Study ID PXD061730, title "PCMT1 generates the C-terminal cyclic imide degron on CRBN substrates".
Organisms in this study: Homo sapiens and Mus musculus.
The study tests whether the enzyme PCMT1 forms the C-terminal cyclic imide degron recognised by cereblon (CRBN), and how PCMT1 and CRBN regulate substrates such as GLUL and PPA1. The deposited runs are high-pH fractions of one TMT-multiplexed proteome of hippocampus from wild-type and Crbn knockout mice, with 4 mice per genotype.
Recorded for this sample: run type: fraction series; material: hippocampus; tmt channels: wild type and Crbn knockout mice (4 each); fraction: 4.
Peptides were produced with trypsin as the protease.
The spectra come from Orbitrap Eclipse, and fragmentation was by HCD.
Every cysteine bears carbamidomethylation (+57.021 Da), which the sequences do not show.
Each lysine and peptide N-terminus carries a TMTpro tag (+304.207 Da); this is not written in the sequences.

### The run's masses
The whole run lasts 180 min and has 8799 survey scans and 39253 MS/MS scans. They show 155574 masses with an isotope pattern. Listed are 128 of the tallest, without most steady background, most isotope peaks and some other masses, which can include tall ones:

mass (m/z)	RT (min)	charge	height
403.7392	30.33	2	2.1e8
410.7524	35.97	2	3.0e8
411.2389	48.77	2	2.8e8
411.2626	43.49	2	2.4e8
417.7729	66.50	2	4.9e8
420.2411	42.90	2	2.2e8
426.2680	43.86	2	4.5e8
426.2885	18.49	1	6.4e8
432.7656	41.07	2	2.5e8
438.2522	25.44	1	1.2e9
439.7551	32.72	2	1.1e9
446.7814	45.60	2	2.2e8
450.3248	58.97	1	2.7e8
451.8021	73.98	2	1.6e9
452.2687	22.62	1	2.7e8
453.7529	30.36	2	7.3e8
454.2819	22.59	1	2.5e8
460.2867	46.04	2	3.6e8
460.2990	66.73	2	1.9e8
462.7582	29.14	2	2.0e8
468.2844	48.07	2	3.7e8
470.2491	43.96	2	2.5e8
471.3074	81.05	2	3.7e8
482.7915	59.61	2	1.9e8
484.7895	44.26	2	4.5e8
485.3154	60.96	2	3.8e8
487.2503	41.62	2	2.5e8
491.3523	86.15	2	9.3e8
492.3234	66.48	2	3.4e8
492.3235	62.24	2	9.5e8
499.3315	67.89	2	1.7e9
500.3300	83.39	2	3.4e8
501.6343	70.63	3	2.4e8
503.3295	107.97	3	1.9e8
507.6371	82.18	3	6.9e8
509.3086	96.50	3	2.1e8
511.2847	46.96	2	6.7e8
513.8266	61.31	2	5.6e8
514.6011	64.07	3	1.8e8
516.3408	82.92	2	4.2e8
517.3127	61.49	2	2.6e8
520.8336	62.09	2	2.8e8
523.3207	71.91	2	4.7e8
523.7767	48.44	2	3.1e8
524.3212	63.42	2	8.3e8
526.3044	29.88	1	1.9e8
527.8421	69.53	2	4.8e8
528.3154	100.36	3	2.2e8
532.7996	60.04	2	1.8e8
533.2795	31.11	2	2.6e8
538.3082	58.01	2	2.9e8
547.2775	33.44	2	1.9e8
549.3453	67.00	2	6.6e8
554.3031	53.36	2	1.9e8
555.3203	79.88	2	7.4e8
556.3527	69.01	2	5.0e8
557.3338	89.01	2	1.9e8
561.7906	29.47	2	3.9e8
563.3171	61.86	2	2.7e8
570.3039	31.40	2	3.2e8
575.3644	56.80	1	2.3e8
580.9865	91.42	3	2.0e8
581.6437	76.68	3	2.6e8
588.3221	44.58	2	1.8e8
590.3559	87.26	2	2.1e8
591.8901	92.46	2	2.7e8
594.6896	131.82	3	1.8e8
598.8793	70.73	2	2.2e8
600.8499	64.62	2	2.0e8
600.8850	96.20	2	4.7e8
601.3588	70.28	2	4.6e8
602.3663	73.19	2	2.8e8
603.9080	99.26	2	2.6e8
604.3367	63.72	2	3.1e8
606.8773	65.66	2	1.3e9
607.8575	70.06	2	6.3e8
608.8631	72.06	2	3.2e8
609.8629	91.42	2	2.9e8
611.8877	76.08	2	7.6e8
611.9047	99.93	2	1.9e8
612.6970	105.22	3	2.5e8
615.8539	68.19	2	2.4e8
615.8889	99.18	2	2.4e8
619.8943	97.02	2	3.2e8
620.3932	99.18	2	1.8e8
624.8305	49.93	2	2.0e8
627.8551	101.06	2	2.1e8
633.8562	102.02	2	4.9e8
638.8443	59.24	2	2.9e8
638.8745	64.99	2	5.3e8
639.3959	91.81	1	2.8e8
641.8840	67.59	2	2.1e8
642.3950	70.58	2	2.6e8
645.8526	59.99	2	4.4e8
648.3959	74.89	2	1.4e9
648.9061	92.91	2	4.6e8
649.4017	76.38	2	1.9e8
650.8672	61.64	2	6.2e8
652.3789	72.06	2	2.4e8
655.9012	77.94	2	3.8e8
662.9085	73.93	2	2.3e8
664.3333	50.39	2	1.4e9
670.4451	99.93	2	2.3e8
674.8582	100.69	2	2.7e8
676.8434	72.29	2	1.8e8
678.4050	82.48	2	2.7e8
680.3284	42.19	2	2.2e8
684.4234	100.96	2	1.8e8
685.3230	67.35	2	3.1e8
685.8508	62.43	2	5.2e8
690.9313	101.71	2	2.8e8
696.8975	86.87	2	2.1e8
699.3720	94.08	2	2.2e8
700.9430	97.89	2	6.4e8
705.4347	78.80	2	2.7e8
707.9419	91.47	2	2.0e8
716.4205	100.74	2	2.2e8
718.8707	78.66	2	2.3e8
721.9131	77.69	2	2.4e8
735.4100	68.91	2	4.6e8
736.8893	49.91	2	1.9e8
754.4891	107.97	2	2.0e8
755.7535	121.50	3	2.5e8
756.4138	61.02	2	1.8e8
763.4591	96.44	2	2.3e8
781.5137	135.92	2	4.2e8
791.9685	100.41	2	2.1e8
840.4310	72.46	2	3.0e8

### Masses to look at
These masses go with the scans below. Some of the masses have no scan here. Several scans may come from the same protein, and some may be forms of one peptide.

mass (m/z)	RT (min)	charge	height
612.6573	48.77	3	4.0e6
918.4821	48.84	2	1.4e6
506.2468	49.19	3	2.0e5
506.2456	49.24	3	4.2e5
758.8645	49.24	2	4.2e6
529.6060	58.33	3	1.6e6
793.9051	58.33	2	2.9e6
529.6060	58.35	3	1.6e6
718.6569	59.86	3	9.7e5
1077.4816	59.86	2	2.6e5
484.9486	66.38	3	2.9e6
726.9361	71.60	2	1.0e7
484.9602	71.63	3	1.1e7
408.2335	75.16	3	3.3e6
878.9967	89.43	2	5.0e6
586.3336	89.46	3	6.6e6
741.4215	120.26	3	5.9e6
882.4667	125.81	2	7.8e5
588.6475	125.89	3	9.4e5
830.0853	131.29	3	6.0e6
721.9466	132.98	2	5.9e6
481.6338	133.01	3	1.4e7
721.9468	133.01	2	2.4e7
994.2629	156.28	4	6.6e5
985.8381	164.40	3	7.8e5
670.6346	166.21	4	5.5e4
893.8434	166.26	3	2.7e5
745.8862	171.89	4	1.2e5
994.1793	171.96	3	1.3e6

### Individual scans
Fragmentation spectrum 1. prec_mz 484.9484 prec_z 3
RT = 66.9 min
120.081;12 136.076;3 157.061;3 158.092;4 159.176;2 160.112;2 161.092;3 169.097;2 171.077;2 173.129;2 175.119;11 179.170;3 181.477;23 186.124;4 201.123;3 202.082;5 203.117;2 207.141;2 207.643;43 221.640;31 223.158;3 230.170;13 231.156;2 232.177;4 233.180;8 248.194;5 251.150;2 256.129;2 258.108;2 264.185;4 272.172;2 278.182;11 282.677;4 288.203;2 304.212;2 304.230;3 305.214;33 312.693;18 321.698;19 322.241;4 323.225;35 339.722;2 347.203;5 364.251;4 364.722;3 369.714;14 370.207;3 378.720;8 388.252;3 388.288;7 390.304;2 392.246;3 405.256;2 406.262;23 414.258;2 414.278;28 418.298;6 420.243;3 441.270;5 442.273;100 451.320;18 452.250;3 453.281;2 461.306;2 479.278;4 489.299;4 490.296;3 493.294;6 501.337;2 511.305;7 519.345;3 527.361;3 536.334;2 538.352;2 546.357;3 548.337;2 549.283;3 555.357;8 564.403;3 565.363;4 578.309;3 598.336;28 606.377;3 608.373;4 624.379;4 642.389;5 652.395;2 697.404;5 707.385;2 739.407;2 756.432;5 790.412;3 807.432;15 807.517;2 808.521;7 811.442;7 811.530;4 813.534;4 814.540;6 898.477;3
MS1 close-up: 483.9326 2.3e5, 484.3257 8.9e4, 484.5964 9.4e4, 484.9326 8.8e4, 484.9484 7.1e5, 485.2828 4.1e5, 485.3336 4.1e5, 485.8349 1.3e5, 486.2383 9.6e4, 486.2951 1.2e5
Candidates: none found

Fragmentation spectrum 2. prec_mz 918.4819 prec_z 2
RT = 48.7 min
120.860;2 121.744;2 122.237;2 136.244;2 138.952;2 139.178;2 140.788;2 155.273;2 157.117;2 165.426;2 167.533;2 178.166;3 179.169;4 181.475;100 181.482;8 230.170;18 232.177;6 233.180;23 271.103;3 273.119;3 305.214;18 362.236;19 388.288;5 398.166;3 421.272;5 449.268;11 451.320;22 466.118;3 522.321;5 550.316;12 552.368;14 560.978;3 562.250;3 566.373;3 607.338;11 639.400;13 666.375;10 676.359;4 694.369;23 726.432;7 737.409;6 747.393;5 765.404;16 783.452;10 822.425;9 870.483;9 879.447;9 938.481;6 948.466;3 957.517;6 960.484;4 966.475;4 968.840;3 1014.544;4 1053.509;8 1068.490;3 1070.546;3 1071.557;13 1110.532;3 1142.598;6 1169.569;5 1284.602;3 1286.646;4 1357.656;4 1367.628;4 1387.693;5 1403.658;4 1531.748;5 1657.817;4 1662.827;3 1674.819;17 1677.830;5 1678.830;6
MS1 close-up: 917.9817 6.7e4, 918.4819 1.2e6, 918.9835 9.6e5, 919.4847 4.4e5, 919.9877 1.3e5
Candidates:
1. GSTGSAGGSSGSSTK	99%
From: SAFB-like transcription modulator (Sltm, Q8CH25)
Fragment ions: 273.12 -> internal GSAG, 305.21 -> cleaved tag, 362.24 -> b1, 421.27 -> a2, 449.27 -> b2, 451.32 -> y1, 522.32 -> a3, 550.32 -> b3, 552.37 -> y2, 607.34 -> b4, 639.40 -> y3, 666.38 -> a5, 676.36 -> b5-H2O, 694.37 -> b5, 726.43 -> y4, 737.41 -> a6, 747.39 -> b6-H2O, 765.40 -> b6, 783.45 -> y5, 822.43 -> b7, 870.48 -> y6, 879.45 -> b8, 938.48 -> a9, 948.47 -> b9-H2O, 957.52 -> y7, 966.48 -> b9, 1014.54 -> y8, 1053.51 -> b10, 1071.56 -> y9, 1110.53 -> b11, 1142.60 -> y10, 1284.60 -> b13, 1286.65 -> y12, 1367.63 -> b14-H2O, 1387.69 -> y13

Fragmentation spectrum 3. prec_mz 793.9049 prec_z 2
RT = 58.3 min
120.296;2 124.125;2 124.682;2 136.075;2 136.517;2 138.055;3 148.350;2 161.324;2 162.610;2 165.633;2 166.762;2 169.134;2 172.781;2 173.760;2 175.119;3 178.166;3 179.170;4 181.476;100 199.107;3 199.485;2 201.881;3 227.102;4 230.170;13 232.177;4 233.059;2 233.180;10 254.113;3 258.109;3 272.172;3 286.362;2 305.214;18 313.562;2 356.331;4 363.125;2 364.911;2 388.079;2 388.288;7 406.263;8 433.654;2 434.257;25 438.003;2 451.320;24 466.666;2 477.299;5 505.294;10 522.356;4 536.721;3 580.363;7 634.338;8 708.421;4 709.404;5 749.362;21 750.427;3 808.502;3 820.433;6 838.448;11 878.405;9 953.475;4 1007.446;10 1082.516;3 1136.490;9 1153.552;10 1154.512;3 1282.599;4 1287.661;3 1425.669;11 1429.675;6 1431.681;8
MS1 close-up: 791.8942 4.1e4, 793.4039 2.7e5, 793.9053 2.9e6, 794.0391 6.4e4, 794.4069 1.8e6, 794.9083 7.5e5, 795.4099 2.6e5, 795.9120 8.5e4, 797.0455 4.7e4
Candidates:
1. EAEDEEEK	99%
From: Translational activator of cytochrome c oxidase 1 (Taco1, Q8K0Z7)
Fragment ions: 305.21 -> cleaved tag, 406.26 -> a1, 434.26 -> b1, 451.32 -> y1, 477.30 -> a2, 505.29 -> b2, 580.36 -> y2, 634.34 -> b3, 709.40 -> y3, 749.36 -> b4, 820.43 -> y4-H2O, 838.45 -> y4, 878.41 -> b5, 953.48 -> y5, 1007.45 -> b6, 1082.52 -> y6, 1136.49 -> b7, 1153.55 -> y7

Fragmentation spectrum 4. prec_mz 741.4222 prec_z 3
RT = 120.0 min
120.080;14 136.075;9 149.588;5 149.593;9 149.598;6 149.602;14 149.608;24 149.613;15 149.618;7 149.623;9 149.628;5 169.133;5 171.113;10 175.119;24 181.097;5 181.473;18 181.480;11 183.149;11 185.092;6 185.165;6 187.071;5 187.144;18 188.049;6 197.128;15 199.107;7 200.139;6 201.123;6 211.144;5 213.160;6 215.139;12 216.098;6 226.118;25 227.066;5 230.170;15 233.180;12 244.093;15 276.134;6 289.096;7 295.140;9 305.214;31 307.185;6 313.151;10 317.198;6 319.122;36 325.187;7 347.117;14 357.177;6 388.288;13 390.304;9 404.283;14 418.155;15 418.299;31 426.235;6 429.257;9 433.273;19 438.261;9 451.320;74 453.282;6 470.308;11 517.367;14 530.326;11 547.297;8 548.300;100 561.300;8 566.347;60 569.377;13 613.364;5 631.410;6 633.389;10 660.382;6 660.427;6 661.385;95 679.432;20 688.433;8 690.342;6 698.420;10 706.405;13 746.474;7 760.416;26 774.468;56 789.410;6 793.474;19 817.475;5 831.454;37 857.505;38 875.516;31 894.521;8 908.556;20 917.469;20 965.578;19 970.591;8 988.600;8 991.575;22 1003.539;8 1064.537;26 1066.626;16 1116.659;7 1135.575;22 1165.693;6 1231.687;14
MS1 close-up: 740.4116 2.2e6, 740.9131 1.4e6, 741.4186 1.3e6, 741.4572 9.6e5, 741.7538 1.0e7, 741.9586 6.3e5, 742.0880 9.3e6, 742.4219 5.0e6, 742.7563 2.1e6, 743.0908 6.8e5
Candidates:
1. QDIITLQDPTNLDK	99%
From: RING-type E3 ubiquitin-protein ligase PPIL2 (Ppil2, Q9D787)
Fragment ions: 295.14 -> internal PTN-H2O, 305.21 -> cleaved tag, 313.15 -> internal PTN, 357.18 -> internal LQD, 426.24 -> internal PTNL, 433.27 -> b1, 451.32 -> y1, 548.30 -> b2, 566.35 -> y2, 633.39 -> a3, 661.39 -> b3, 679.43 -> y3, 746.47 -> a4, 774.47 -> b4, 793.47 -> y4, 857.51 -> b5-H2O, 875.52 -> b5, 894.52 -> y5, 970.59 -> b6-H2O, 988.60 -> b6, 991.58 -> y6, 1116.66 -> b7, 1231.69 -> b8

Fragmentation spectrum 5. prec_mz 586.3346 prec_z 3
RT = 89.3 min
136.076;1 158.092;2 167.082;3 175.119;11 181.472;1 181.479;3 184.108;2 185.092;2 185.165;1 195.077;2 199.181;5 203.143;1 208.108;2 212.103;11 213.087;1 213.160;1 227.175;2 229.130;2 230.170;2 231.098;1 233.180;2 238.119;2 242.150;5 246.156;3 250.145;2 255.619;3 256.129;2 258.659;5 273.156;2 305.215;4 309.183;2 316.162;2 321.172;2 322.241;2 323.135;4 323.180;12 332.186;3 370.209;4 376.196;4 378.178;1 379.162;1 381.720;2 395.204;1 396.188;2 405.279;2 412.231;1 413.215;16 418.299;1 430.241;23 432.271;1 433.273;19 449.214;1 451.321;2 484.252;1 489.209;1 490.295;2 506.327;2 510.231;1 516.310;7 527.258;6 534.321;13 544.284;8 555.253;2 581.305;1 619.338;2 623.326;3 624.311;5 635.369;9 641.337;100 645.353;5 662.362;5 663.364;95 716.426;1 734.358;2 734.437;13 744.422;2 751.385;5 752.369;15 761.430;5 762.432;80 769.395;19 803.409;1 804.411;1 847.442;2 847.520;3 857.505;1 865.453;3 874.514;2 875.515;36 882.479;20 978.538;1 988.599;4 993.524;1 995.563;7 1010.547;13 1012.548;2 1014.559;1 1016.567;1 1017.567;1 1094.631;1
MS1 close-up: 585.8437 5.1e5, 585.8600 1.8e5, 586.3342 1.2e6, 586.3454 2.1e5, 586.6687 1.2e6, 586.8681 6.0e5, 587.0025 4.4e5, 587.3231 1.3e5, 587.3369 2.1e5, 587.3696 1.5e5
Candidates:
1. QTEVLLQPNPSAR	99%
From: Endophilin-B2 (Sh3glb2, Q8R3V5)
Fragment ions: 158.09 -> y1-NH3, 167.08 -> internal PS-H2O, 175.12 -> y1, 184.11 -> internal PN-CO, 185.09 -> internal PS, 185.17 -> internal VL-CO, 199.18 -> internal LL-CO, 212.10 -> internal PN, 213.09 -> internal TE-H2O, 213.16 -> internal VL, 227.18 -> internal LL, 229.13 -> y2-NH3, 231.10 -> internal TE, 238.12 -> internal PSA-H2O, 242.15 -> internal LQ, 246.16 -> y2, 256.13 -> internal PSA, 305.22 -> cleaved tag, 316.16 -> y3-NH3, 321.17 -> y6(2+), 376.20 -> y7-H2O(2+), 396.19 -> internal PNPS, 405.28 -> a1, 412.23 -> y4-H2O, 413.22 -> y4-NH3, 430.24 -> y4, 433.27 -> b1, 506.33 -> a2, 516.31 -> b2-H2O, 527.26 -> y5-NH3, 534.32 -> b2, 544.28 -> y5, 623.33 -> y6-H2O, 624.31 -> y6-NH3, 635.37 -> a3, 641.34 -> y6, 645.35 -> b3-H2O, 663.36 -> b3, 734.44 -> a4, 744.42 -> b4-H2O, 751.39 -> y7-H2O, 752.37 -> y7-NH3, 762.43 -> b4, 769.40 -> y7, 847.52 -> a5, 857.51 -> b5-H2O, 865.45 -> y8-NH3, 875.52 -> b5, 882.48 -> y8, 978.54 -> y9-NH3, 988.60 -> b6, 995.56 -> y9, 1094.63 -> y10

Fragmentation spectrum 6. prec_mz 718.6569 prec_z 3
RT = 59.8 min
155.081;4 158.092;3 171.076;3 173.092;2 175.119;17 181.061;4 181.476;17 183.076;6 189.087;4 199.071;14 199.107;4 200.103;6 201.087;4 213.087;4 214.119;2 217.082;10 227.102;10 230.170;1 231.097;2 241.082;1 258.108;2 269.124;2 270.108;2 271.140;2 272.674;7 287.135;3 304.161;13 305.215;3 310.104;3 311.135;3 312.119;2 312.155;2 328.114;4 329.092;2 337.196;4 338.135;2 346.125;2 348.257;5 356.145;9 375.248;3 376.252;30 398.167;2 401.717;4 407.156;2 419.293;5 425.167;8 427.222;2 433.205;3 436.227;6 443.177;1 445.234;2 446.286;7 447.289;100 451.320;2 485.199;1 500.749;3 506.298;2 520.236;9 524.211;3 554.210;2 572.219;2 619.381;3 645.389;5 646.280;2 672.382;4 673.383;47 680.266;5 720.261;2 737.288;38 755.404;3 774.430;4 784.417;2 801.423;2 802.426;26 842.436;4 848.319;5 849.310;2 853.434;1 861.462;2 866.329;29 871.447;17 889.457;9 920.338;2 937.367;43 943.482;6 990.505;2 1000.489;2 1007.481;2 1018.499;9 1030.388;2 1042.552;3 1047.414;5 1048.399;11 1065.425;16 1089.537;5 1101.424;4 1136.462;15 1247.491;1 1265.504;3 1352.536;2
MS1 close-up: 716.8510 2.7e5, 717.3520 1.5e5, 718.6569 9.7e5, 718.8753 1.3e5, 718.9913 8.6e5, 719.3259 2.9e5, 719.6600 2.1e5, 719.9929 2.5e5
Candidates:
1. AAPEESEAQAEGCSEER	99%
From: H/ACA ribonucleoprotein complex subunit 2 (Nhp2, Q9CRB2)
Fragment ions: 158.09 -> y1-NH3, 173.09 -> internal EA-CO, 175.12 -> y1, 183.08 -> internal EA-H2O, 189.09 -> internal ES-CO, 199.07 -> internal ES-H2O, 199.11 -> internal PE-CO, 200.10 -> internal AQ, 201.09 -> internal EA, 217.08 -> internal ES, 227.10 -> internal PE, 258.11 -> internal AEG, 271.14 -> internal AQA, 287.14 -> y2-NH3, 304.16 -> y2, 305.22 -> cleaved tag, 328.11 -> internal EES-H2O, 338.14 -> internal PEE-H2O, 346.13 -> internal EES, 348.26 -> a1, 356.15 -> internal PEE, 376.25 -> b1, 419.29 -> a2, 433.21 -> y3, 443.18 -> internal PEES, 447.29 -> b2, 520.24 -> y4, 524.21 -> y9-H2O(2+), 572.22 -> internal PEESE, 645.39 -> a4, 673.38 -> b4, 680.27 -> y5, 720.26 -> y6-NH3, 737.29 -> y6, 774.43 -> a5, 784.42 -> b5-H2O, 802.43 -> b5, 848.32 -> y7-H2O, 849.31 -> y7-NH3, 861.46 -> a6, 866.33 -> y7, 871.45 -> b6-H2O, 889.46 -> b6, 920.34 -> y8-NH3, 937.37 -> y8, 990.51 -> a7, 1000.49 -> b7-H2O, 1018.50 -> b7, 1047.41 -> y9-H2O, 1048.40 -> y9-NH3, 1065.43 -> y9, 1089.54 -> b8, 1136.46 -> y10, 1247.49 -> y11-H2O, 1265.50 -> y11, 1352.54 -> y12

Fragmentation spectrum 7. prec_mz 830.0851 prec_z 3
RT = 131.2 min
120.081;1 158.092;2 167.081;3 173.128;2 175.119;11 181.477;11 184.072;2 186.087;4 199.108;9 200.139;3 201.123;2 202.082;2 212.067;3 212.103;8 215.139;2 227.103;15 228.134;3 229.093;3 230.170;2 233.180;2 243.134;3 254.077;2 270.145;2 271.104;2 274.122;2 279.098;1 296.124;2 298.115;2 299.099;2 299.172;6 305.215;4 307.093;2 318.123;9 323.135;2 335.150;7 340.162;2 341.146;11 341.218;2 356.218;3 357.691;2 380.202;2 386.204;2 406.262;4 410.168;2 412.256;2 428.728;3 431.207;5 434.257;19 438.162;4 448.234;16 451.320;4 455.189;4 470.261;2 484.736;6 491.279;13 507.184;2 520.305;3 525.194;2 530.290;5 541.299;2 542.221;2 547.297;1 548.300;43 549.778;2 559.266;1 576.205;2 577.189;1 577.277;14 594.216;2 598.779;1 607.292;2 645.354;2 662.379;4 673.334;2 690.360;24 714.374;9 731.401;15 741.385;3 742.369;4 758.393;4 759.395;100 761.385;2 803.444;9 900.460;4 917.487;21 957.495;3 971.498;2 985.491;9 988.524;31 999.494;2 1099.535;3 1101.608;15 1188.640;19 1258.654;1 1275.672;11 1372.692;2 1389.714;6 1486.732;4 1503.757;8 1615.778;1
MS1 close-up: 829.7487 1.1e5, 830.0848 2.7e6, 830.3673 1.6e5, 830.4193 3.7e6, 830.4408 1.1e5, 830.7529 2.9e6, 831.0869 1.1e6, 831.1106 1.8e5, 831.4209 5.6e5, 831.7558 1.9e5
Candidates:
1. EGGPNPENNSSLANILELCR	99%
From: Translational activator of cytochrome c oxidase 1 (Taco1, Q8K0Z7)
Fragment ions: 158.09 -> y1-NH3, 173.13 -> internal SL-CO, 175.12 -> y1, 184.07 -> internal NS-H2O, 186.09 -> internal AN, 199.11 -> internal PE-CO, 200.14 -> internal NI-CO, 201.12 -> internal SL, 202.08 -> internal NS, 212.10 -> internal PN, 215.14 -> internal LE-CO, 227.10 -> internal PE, 228.13 -> internal NI, 229.09 -> internal NN, 243.13 -> internal LE, 274.12 -> internal LC, 299.17 -> internal LAN, 305.22 -> cleaved tag, 318.12 -> y2-NH3, 323.14 -> internal NPE-H2O, 335.15 -> y2, 341.15 -> internal NPE, 341.22 -> internal NIL, 356.22 -> internal ILE, 386.20 -> internal SLAN, 406.26 -> a1, 412.26 -> internal LANI, 431.21 -> y3-NH3, 434.26 -> b1, 448.23 -> y3, 455.19 -> internal NPEN, 470.26 -> internal NILE, 491.28 -> b2, 520.31 -> a3, 530.29 -> b3-H2O, 542.22 -> internal PENNS, 548.30 -> b3, 559.27 -> y4-H2O, 577.28 -> y4, 645.35 -> b4, 673.33 -> y5-NH3, 690.36 -> y5, 731.40 -> a5, 741.39 -> b5-H2O, 742.37 -> b5-NH3, 759.40 -> b5, 803.44 -> y6, 900.46 -> y7-NH3, 917.49 -> y7, 957.50 -> a7, 971.50 -> y8-NH3, 985.49 -> b7, 988.52 -> y8, 999.49 -> y18(2+), 1099.54 -> b8, 1101.61 -> y9, 1188.64 -> y10, 1258.65 -> y11-NH3, 1275.67 -> y11, 1372.69 -> y12-NH3, 1389.71 -> y12, 1486.73 -> y13-NH3, 1503.76 -> y13, 1615.78 -> y14-NH3

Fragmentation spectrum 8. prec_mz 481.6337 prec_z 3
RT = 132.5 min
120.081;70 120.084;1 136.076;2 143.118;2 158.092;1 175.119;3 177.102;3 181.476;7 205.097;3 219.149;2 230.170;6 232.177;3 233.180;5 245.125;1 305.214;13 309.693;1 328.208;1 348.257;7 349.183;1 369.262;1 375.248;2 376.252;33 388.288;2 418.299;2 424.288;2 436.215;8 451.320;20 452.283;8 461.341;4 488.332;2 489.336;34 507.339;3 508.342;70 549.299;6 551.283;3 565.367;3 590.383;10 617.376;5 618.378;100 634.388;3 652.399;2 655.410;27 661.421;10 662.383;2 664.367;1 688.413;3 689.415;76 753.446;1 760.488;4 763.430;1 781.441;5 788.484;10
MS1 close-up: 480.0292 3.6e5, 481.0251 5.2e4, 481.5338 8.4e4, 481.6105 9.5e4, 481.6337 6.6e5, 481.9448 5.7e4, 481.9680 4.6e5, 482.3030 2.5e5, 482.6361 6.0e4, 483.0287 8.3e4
Candidates:
1. ALEAVFGK	99%
From: RNA-binding motif protein, X chromosome (Rbmx, Q9WV02) (or a close relative)
Fragment ions: 120.08 -> Imm-F, 177.10 -> internal FG-CO, 205.10 -> internal FG, 305.21 -> cleaved tag, 328.21 -> y3(2+), 348.26 -> a1, 376.25 -> b1, 451.32 -> y1, 461.34 -> a2, 489.34 -> b2, 508.34 -> y2, 590.38 -> a3, 618.38 -> b3, 655.41 -> y3, 661.42 -> a4, 689.42 -> b4, 760.49 -> a5, 788.48 -> b5

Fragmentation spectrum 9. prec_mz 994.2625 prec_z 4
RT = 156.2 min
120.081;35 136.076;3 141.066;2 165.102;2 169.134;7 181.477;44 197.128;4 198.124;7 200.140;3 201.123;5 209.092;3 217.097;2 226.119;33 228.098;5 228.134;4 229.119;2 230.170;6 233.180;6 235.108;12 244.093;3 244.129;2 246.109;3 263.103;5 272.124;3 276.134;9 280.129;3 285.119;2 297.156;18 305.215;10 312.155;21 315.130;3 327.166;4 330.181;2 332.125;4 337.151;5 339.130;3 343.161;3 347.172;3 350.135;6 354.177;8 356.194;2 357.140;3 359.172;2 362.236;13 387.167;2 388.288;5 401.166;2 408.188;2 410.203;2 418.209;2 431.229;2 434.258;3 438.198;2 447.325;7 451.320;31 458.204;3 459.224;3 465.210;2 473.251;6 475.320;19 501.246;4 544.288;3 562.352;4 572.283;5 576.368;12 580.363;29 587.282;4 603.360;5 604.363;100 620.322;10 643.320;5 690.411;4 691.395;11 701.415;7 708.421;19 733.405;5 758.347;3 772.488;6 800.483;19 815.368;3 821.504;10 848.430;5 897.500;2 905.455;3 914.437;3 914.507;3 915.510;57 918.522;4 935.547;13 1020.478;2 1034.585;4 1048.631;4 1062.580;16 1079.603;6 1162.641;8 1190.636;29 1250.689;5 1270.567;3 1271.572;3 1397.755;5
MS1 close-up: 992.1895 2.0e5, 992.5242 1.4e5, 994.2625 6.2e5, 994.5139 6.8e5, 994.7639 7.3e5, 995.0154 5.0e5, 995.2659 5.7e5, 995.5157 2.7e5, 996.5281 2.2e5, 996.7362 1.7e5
Candidates:
1. GLEPVDFQPQAGFAADGVESGTVFSDINLQEK	99%
From: CXXC motif containing zinc binding protein (Czib, Q8BHG2)
Fragment ions: 120.08 -> Imm-F, 169.13 -> internal PV-CO, 197.13 -> internal PV, 198.12 -> internal QP-CO, 200.14 -> internal IN-CO, 201.12 -> internal TV, 217.10 -> internal FS-H2O, 226.12 -> internal QP, 228.10 -> internal SGT-H2O, 228.13 -> internal IN, 229.12 -> internal VE, 235.11 -> internal FS, 244.09 -> internal ADG, 246.11 -> internal SGT, 263.10 -> internal DF, 272.12 -> internal DGV, 276.13 -> internal FQ, 297.16 -> internal PQA, 305.22 -> cleaved tag, 312.16 -> internal PVD, 315.13 -> internal AADG, 332.13 -> internal FSD-H2O, 343.16 -> internal DIN, 347.17 -> internal AGFA, 350.14 -> internal FSD, 354.18 -> internal QPQ, 356.19 -> internal NLQ, 362.24 -> b1, 401.17 -> internal DGVE, 447.33 -> a2, 451.32 -> y1, 459.22 -> internal PVDF, 475.32 -> b2, 501.25 -> internal FQPQ, 562.35 -> y2-H2O, 572.28 -> internal PQAGFA, 576.37 -> a3, 580.36 -> y2, 587.28 -> internal PVDFQ, 604.36 -> b3, 690.41 -> y3-H2O, 691.40 -> y3-NH3, 701.42 -> b4, 708.42 -> y3, 772.49 -> a5, 800.48 -> b5, 821.50 -> y4, 897.50 -> b6-H2O, 915.51 -> b6, 918.52 -> y5-NH3, 935.55 -> y5, 1034.59 -> a7, 1048.63 -> y6, 1062.58 -> b7, 1162.64 -> a8, 1190.64 -> b8, 1250.69 -> y8, 1397.76 -> y9

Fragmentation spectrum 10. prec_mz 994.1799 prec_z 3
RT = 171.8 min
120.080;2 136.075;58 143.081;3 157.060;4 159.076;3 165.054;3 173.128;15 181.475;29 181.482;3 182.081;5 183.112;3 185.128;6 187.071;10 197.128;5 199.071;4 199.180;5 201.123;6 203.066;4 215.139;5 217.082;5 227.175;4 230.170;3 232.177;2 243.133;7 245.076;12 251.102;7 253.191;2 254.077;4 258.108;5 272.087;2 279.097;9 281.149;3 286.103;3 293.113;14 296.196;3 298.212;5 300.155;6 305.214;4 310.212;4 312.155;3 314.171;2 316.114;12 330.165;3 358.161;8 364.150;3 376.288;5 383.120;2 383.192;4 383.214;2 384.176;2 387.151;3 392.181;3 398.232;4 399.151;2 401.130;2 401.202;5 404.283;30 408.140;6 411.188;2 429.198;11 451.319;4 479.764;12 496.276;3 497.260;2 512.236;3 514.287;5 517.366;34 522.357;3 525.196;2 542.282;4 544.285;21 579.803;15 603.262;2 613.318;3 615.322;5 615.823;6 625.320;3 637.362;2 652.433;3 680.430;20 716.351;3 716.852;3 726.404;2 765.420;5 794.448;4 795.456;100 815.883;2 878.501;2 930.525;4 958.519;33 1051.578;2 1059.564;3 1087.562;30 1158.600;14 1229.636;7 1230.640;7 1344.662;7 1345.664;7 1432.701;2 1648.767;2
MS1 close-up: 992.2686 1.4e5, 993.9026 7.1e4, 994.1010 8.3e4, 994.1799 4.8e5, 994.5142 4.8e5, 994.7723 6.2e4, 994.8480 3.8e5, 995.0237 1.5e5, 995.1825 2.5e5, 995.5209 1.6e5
Candidates:
1. VLYDYEAADSSELALLADELITVY	90%
From: Endophilin-B2 (Sh3glb2, Q8R3V5)
Fragment ions: 136.08 -> Imm-Y, 143.08 -> internal AA, 159.08 -> internal AD-CO, 173.13 -> internal TV-CO, 182.08 -> y1, 183.11 -> internal TV-H2O, 185.13 -> internal LA, 187.07 -> internal AD, 197.13 -> internal IT-H2O, 199.07 -> internal SE-H2O, 199.18 -> internal LL-CO, 201.12 -> internal TV, 203.07 -> internal DS, 215.14 -> internal IT, 217.08 -> internal SE, 227.18 -> internal LL, 243.13 -> internal EL, 245.08 -> internal DE, 251.10 -> internal YD-CO, 258.11 -> internal AAD, 279.10 -> internal YD, 281.15 -> y2, 293.11 -> internal YE, 298.21 -> internal LAL, 300.16 -> internal LAD, 305.21 -> cleaved tag, 312.16 -> internal SEL-H2O, 314.17 -> internal ELA, 316.11 -> internal ADE, 330.17 -> internal SEL, 358.16 -> internal DEL, 364.15 -> internal YEA, 376.29 -> a1, 387.15 -> internal EAAD, 392.18 -> internal LYD, 401.20 -> internal SELA, 404.28 -> b1, 408.14 -> internal DYE, 429.20 -> internal LADE, 517.37 -> b2, 652.43 -> a3, 680.43 -> b3, 795.46 -> b4, 930.53 -> a5, 958.52 -> b5, 1059.56 -> a6, 1087.56 -> b6, 1158.60 -> b7, 1229.64 -> b8, 1230.64 -> b8 iso1, 1344.66 -> b9, 1345.66 -> b9 iso1

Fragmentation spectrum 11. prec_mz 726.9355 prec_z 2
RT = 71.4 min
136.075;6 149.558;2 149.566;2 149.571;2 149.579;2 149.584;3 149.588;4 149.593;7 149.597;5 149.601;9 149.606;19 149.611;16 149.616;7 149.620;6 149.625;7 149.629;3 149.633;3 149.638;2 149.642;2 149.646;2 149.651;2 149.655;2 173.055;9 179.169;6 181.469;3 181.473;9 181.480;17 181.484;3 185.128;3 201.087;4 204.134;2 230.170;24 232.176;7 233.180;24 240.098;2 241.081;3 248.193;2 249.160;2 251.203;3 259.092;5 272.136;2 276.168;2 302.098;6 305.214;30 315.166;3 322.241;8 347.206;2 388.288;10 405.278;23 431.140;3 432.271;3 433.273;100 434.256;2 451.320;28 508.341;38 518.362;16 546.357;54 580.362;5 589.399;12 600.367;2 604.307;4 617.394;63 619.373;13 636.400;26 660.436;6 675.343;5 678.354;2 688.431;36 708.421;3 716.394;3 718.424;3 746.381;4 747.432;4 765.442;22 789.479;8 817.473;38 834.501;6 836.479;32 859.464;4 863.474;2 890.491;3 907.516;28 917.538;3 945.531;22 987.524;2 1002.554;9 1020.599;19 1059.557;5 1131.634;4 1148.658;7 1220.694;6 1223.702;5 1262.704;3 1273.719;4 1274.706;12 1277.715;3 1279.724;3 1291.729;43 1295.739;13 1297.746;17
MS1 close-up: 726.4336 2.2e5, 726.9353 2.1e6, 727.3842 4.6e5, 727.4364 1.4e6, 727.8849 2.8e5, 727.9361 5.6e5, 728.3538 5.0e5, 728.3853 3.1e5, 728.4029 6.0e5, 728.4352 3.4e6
Candidates:
1. QLAAEQGK	99%
From: Electron transfer flavoprotein-ubiquinone oxidoreductase, mitochondrial (Etfdh, Q921G7)
Fragment ions: 185.13 -> internal LA, 201.09 -> internal AE, 305.21 -> cleaved tag, 405.28 -> a1, 433.27 -> b1, 451.32 -> y1, 508.34 -> y2, 518.36 -> a2, 546.36 -> b2, 589.40 -> a3, 600.37 -> b3-NH3, 617.39 -> b3, 619.37 -> y3-NH3, 636.40 -> y3, 660.44 -> a4, 688.43 -> b4, 718.42 -> precursor-NH3(2+), 747.43 -> y4-H2O, 765.44 -> y4, 789.48 -> a5, 817.47 -> b5, 836.48 -> y5, 890.49 -> y6-NH3, 907.52 -> y6, 917.54 -> a6, 945.53 -> b6, 1002.55 -> b7, 1020.60 -> y7

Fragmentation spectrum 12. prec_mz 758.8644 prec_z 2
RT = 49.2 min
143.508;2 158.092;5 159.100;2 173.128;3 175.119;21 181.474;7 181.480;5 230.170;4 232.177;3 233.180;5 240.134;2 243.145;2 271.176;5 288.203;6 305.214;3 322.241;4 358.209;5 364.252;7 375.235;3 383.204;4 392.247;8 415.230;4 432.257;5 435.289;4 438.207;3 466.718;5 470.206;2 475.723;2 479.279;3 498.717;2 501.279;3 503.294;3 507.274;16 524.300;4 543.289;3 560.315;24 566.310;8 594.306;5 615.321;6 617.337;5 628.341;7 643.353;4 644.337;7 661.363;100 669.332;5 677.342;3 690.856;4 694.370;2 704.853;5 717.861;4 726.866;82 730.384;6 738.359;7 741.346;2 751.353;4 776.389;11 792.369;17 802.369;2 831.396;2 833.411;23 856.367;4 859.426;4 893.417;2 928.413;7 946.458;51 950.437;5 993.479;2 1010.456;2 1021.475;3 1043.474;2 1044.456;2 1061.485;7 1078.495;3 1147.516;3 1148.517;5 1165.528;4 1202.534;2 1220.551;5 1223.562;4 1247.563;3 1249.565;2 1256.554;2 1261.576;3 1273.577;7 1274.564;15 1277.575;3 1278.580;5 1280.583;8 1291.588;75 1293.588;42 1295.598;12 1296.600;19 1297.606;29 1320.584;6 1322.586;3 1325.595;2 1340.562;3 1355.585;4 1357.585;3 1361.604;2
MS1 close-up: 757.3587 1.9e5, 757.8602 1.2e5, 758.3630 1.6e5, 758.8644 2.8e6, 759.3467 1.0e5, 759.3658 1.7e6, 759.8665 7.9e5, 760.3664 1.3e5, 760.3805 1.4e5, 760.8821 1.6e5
Candidates:
1. SDSM(ox)DTGAGSIR	99%
From: ATPase inhibitor, mitochondrial (Atp5if1, O35143)
Fragment ions: 158.09 -> y1-NH3, 175.12 -> y1, 271.18 -> y2-NH3, 288.20 -> y2, 305.21 -> cleaved tag, 358.21 -> y3-NH3, 364.25 -> a1, 375.24 -> y3, 392.25 -> b1, 415.23 -> y4-NH3, 432.26 -> y4, 479.28 -> a2, 503.29 -> y5, 507.27 -> b2, 543.29 -> y6-NH3, 560.32 -> y6, 566.31 -> a3, 594.31 -> b3, 643.35 -> y7-H2O, 644.34 -> y7-NH3, 661.36 -> y7, 677.34 -> b4-CH4SO, 726.87 -> precursor-CH4SO(2+), 741.35 -> b4, 776.39 -> y8, 792.37 -> b5-CH4SO, 856.37 -> b5, 859.43 -> y9-CH4SO, 893.42 -> b6-CH4SO, 946.46 -> y10-CH4SO, 950.44 -> b7-CH4SO, 1010.46 -> y10, 1021.48 -> b8-CH4SO, 1061.49 -> y11-CH4SO, 1078.50 -> b9-CH4SO, 1165.53 -> b10-CH4SO

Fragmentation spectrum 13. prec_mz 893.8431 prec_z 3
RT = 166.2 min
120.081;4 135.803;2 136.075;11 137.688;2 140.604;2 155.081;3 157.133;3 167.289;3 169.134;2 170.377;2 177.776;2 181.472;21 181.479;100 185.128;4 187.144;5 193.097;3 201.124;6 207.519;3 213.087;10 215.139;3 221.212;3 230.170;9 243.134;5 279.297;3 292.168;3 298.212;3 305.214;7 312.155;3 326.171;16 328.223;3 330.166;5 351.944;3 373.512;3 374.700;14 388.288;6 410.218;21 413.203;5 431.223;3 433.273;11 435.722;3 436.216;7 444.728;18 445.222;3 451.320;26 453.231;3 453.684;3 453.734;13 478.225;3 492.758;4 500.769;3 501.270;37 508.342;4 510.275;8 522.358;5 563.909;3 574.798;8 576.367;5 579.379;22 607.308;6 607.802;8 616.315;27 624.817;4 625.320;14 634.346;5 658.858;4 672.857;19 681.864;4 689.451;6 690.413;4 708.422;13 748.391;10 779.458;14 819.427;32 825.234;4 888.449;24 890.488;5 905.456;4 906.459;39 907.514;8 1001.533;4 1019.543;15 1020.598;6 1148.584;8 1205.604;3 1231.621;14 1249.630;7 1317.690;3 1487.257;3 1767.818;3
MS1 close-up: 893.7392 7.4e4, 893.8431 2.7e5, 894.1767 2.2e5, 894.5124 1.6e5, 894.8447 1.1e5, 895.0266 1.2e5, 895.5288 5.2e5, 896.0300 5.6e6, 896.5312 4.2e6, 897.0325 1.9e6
Candidates:
1. QSNNASLETLLALLQAEGAK	99%
From: Vacuolar protein sorting-associated protein 37B (Vps37b, Q8R0J7)
Fragment ions: 298.21 -> internal LLA, 305.21 -> cleaved tag, 312.16 -> internal SLE-H2O, 328.22 -> internal TLL, 330.17 -> internal SLE, 433.27 -> b1, 451.32 -> y1, 522.36 -> y2, 579.38 -> y3, 634.35 -> b3, 690.41 -> y4-H2O, 708.42 -> y4, 748.39 -> b4, 779.46 -> y5, 819.43 -> b5, 888.45 -> b6-H2O, 890.49 -> y6-NH3, 906.46 -> b6, 907.51 -> y6, 1001.53 -> b7-H2O, 1019.54 -> b7, 1020.60 -> y7, 1148.58 -> b8, 1231.62 -> b9-H2O, 1249.63 -> b9

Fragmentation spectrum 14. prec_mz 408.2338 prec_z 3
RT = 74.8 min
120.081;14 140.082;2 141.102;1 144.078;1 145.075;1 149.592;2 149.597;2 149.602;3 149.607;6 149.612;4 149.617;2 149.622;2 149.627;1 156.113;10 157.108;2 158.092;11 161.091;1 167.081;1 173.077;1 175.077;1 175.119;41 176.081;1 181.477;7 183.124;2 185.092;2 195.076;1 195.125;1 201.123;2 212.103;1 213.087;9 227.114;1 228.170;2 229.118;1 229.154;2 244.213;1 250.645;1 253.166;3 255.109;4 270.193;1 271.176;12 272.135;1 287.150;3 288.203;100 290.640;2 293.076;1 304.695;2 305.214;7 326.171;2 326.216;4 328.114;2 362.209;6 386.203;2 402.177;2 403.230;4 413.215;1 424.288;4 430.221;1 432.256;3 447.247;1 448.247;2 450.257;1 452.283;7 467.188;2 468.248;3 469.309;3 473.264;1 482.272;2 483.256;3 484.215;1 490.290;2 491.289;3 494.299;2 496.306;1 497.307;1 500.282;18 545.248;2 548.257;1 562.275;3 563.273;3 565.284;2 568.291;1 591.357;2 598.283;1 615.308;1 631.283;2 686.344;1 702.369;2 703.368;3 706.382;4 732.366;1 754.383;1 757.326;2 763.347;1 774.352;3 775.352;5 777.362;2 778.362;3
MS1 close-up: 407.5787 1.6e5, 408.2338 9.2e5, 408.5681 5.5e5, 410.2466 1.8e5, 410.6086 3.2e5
Candidates:
1. FRDPDLR	99%
From: RNA binding protein fox-1 homolog 1 (Rbfox1, A0AAQ4VMW2) (or a close relative)
Fragment ions: 120.08 -> Imm-F, 157.11 -> y1-H2O, 158.09 -> y1-NH3, 175.12 -> y1, 185.09 -> internal DP-CO, 201.12 -> internal DL-CO, 213.09 -> internal DP, 229.12 -> internal DL, 250.65 -> y4(2+), 270.19 -> y2-H2O, 271.18 -> y2-NH3, 272.14 -> internal RD, 288.20 -> y2, 304.70 -> b2(2+), 305.21 -> cleaved tag, 326.17 -> internal PDL, 328.11 -> internal DPD, 362.21 -> b3(2+), 403.23 -> y3, 424.29 -> a1, 452.28 -> b1, 468.25 -> b5(2+), 482.27 -> y4-H2O, 483.26 -> y4-NH3, 484.22 -> internal RDPD, 500.28 -> y4, 591.36 -> b2-NH3, 598.28 -> y5-NH3, 615.31 -> y5, 706.38 -> b3-NH3, 754.38 -> y6-NH3

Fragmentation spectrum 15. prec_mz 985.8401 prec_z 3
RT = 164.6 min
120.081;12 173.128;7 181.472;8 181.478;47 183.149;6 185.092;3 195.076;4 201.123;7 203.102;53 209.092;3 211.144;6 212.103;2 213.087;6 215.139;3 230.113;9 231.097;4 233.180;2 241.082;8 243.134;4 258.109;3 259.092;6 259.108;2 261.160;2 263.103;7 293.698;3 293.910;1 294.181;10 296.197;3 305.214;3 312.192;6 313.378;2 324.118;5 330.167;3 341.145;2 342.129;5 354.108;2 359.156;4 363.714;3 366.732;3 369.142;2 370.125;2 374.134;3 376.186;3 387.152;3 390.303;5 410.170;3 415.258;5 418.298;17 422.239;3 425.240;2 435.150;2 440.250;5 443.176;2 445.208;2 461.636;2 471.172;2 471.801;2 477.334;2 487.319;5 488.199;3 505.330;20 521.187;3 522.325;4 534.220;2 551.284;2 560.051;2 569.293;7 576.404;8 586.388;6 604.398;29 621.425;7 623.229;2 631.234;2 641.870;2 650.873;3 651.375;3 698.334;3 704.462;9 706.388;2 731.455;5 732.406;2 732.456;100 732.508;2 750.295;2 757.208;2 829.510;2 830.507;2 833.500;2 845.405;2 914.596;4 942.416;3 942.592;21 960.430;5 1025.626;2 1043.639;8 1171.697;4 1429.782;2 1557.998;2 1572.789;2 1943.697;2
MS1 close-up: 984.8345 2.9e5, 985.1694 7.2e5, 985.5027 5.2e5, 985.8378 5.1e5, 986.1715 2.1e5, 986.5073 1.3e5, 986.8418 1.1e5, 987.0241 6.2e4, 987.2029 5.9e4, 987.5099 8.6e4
Candidates:
1. LSVQPLTQEEFDFILSLEETEPS	90%
From: Thymocyte nuclear protein 1 (Thyn1, Q91YJ3)
Fragment ions: 120.08 -> Imm-F, 173.13 -> internal LS-CO, 183.15 -> internal PL-CO, 185.09 -> y2-H2O, 201.12 -> internal LS, 203.10 -> y2, 211.14 -> internal PL, 212.10 -> internal TQ-H2O, 213.09 -> internal ET-H2O, 215.14 -> internal LT, 230.11 -> internal TQ, 231.10 -> internal ET, 241.08 -> internal EE-H2O, 243.13 -> internal LE, 258.11 -> internal QE, 259.09 -> internal EE, 261.16 -> internal FI, 263.10 -> internal FD, 294.18 -> internal PLT-H2O, 305.21 -> cleaved tag, 312.19 -> internal PLT, 330.17 -> internal SLE, 341.15 -> internal TQE-H2O, 359.16 -> internal TQE, 369.14 -> internal QEE-H2O, 376.19 -> internal DFI, 387.15 -> internal QEE, 390.30 -> a1, 410.17 -> internal FDF, 418.30 -> b1, 440.25 -> internal QPLT, 477.33 -> a2, 487.32 -> b2-H2O, 488.20 -> internal TQEE, 505.33 -> b2, 521.19 -> internal EEFD, 534.22 -> internal QEEF, 569.29 -> internal PLTQE, 576.40 -> a3, 586.39 -> b3-H2O, 604.40 -> b3, 698.33 -> internal PLTQEE, 704.46 -> a4, 732.46 -> b4, 829.51 -> b5, 914.60 -> a6, 942.59 -> b6, 1025.63 -> b7-H2O, 1043.64 -> b7, 1171.70 -> b8, 1429.78 -> b10

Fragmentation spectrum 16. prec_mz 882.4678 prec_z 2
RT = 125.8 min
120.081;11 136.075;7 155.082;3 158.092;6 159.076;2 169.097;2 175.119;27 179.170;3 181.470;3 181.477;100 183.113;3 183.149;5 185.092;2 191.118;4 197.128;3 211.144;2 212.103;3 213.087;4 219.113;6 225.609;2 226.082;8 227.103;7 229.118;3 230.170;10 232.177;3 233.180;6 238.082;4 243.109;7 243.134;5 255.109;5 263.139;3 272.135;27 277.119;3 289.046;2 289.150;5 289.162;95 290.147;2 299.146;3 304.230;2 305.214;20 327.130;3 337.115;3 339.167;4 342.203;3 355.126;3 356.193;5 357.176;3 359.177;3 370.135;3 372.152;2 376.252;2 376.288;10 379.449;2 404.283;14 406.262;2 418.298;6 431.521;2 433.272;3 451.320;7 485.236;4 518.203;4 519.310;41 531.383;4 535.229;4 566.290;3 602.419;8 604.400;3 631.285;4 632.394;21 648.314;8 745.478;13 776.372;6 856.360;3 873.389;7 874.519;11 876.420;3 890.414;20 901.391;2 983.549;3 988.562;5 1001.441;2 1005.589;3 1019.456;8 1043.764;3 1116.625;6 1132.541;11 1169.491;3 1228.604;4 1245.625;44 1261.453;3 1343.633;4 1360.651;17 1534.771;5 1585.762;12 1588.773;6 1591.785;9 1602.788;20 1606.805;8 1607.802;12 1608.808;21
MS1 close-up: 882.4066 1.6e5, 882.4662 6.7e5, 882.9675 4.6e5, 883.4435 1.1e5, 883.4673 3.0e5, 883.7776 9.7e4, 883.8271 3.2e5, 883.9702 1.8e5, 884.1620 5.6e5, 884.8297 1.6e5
Candidates:
1. VDILENQLMDNR	99%
From: Glutathione S-transferase Mu 7 (Gstm7, Q80W21)
Fragment ions: 158.09 -> y1-NH3, 175.12 -> y1, 229.12 -> internal DI, 243.11 -> internal NQ, 243.13 -> internal LE, 272.14 -> y2-NH3, 289.16 -> y2, 305.21 -> cleaved tag, 339.17 -> internal LEN-H2O, 342.20 -> internal DIL, 356.19 -> internal NQL, 357.18 -> internal LEN, 372.15 -> internal ENQ, 376.29 -> a1, 404.28 -> b1, 485.24 -> internal LENQ, 518.20 -> y4-NH3, 519.31 -> b2, 535.23 -> y4, 604.40 -> a3, 631.29 -> y5-NH3, 632.39 -> b3, 648.31 -> y5, 745.48 -> b4, 776.37 -> y6, 873.39 -> y7-NH3, 874.52 -> b5, 890.41 -> y7, 988.56 -> b6, 1001.44 -> y8-H2O, 1019.46 -> y8, 1116.63 -> b7, 1132.54 -> y9, 1228.60 -> y10-NH3, 1245.63 -> y10, 1343.63 -> y11-NH3, 1360.65 -> y11

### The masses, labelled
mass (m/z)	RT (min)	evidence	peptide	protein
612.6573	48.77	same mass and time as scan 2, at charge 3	GSTGSAGGSSGSSTK	Sltm
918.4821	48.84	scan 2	GSTGSAGGSSGSSTK	Sltm
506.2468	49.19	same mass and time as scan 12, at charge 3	SDSM(ox)DTGAGSIR	Atp5if1
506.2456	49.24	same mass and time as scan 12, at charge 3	SDSM(ox)DTGAGSIR	Atp5if1
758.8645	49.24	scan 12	SDSM(ox)DTGAGSIR	Atp5if1
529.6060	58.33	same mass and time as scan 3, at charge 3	EAEDEEEK	Taco1
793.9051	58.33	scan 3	EAEDEEEK	Taco1
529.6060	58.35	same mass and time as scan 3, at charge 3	EAEDEEEK	Taco1
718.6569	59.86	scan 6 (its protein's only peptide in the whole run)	AAPEESEAQAEGCSEER	Nhp2 (rests on one peptide)
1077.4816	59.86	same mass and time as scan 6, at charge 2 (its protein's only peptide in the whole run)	AAPEESEAQAEGCSEER	Nhp2 (rests on one peptide)
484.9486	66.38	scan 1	no label	-
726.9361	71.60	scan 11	QLAAEQGK	Etfdh
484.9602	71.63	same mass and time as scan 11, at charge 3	QLAAEQGK	Etfdh
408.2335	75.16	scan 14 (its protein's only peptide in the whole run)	FRDPDLR	Rbfox1 (or a close relative) (rests on one peptide)
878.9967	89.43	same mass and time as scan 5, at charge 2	QTEVLLQPNPSAR	Sh3glb2
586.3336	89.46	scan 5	QTEVLLQPNPSAR	Sh3glb2
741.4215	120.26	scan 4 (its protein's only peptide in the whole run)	QDIITLQDPTNLDK	Ppil2 (rests on one peptide)
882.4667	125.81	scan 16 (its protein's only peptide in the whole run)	VDILENQLMDNR	Gstm7 (rests on one peptide)
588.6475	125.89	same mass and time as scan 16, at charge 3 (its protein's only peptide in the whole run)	VDILENQLMDNR	Gstm7 (rests on one peptide)
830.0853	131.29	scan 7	EGGPNPENNSSLANILELCR	Taco1
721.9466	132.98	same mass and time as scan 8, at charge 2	ALEAVFGK	Rbmx (or a close relative)
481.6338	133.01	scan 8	ALEAVFGK	Rbmx (or a close relative)
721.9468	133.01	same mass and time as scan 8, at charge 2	ALEAVFGK	Rbmx (or a close relative)
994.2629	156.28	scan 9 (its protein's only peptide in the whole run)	GLEPVDFQPQAGFAADGVESGTVFSDINLQEK	Czib (rests on one peptide)
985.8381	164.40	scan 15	LSVQPLTQEEFDFILSLEETEPS	Thyn1
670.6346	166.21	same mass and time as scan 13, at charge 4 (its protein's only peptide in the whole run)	QSNNASLETLLALLQAEGAK	Vps37b (rests on one peptide)
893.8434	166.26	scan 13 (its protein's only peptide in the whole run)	QSNNASLETLLALLQAEGAK	Vps37b (rests on one peptide)
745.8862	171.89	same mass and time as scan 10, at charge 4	VLYDYEAADSSELALLADELITVY	Sh3glb2
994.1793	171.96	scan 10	VLYDYEAADSSELALLADELITVY	Sh3glb2

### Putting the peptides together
- Scans 3 and 7: 2 peptides of Translational activator of cytochrome c oxidase 1 (Taco1, Q8K0Z7). These scans cover residues 91-110 and 217-224 of its 294 residues.
- Scans 5 and 10: 2 peptides of Endophilin-B2 (Sh3glb2, Q8R3V5). These scans cover residues 59-71 and 347-370 of its 400 residues.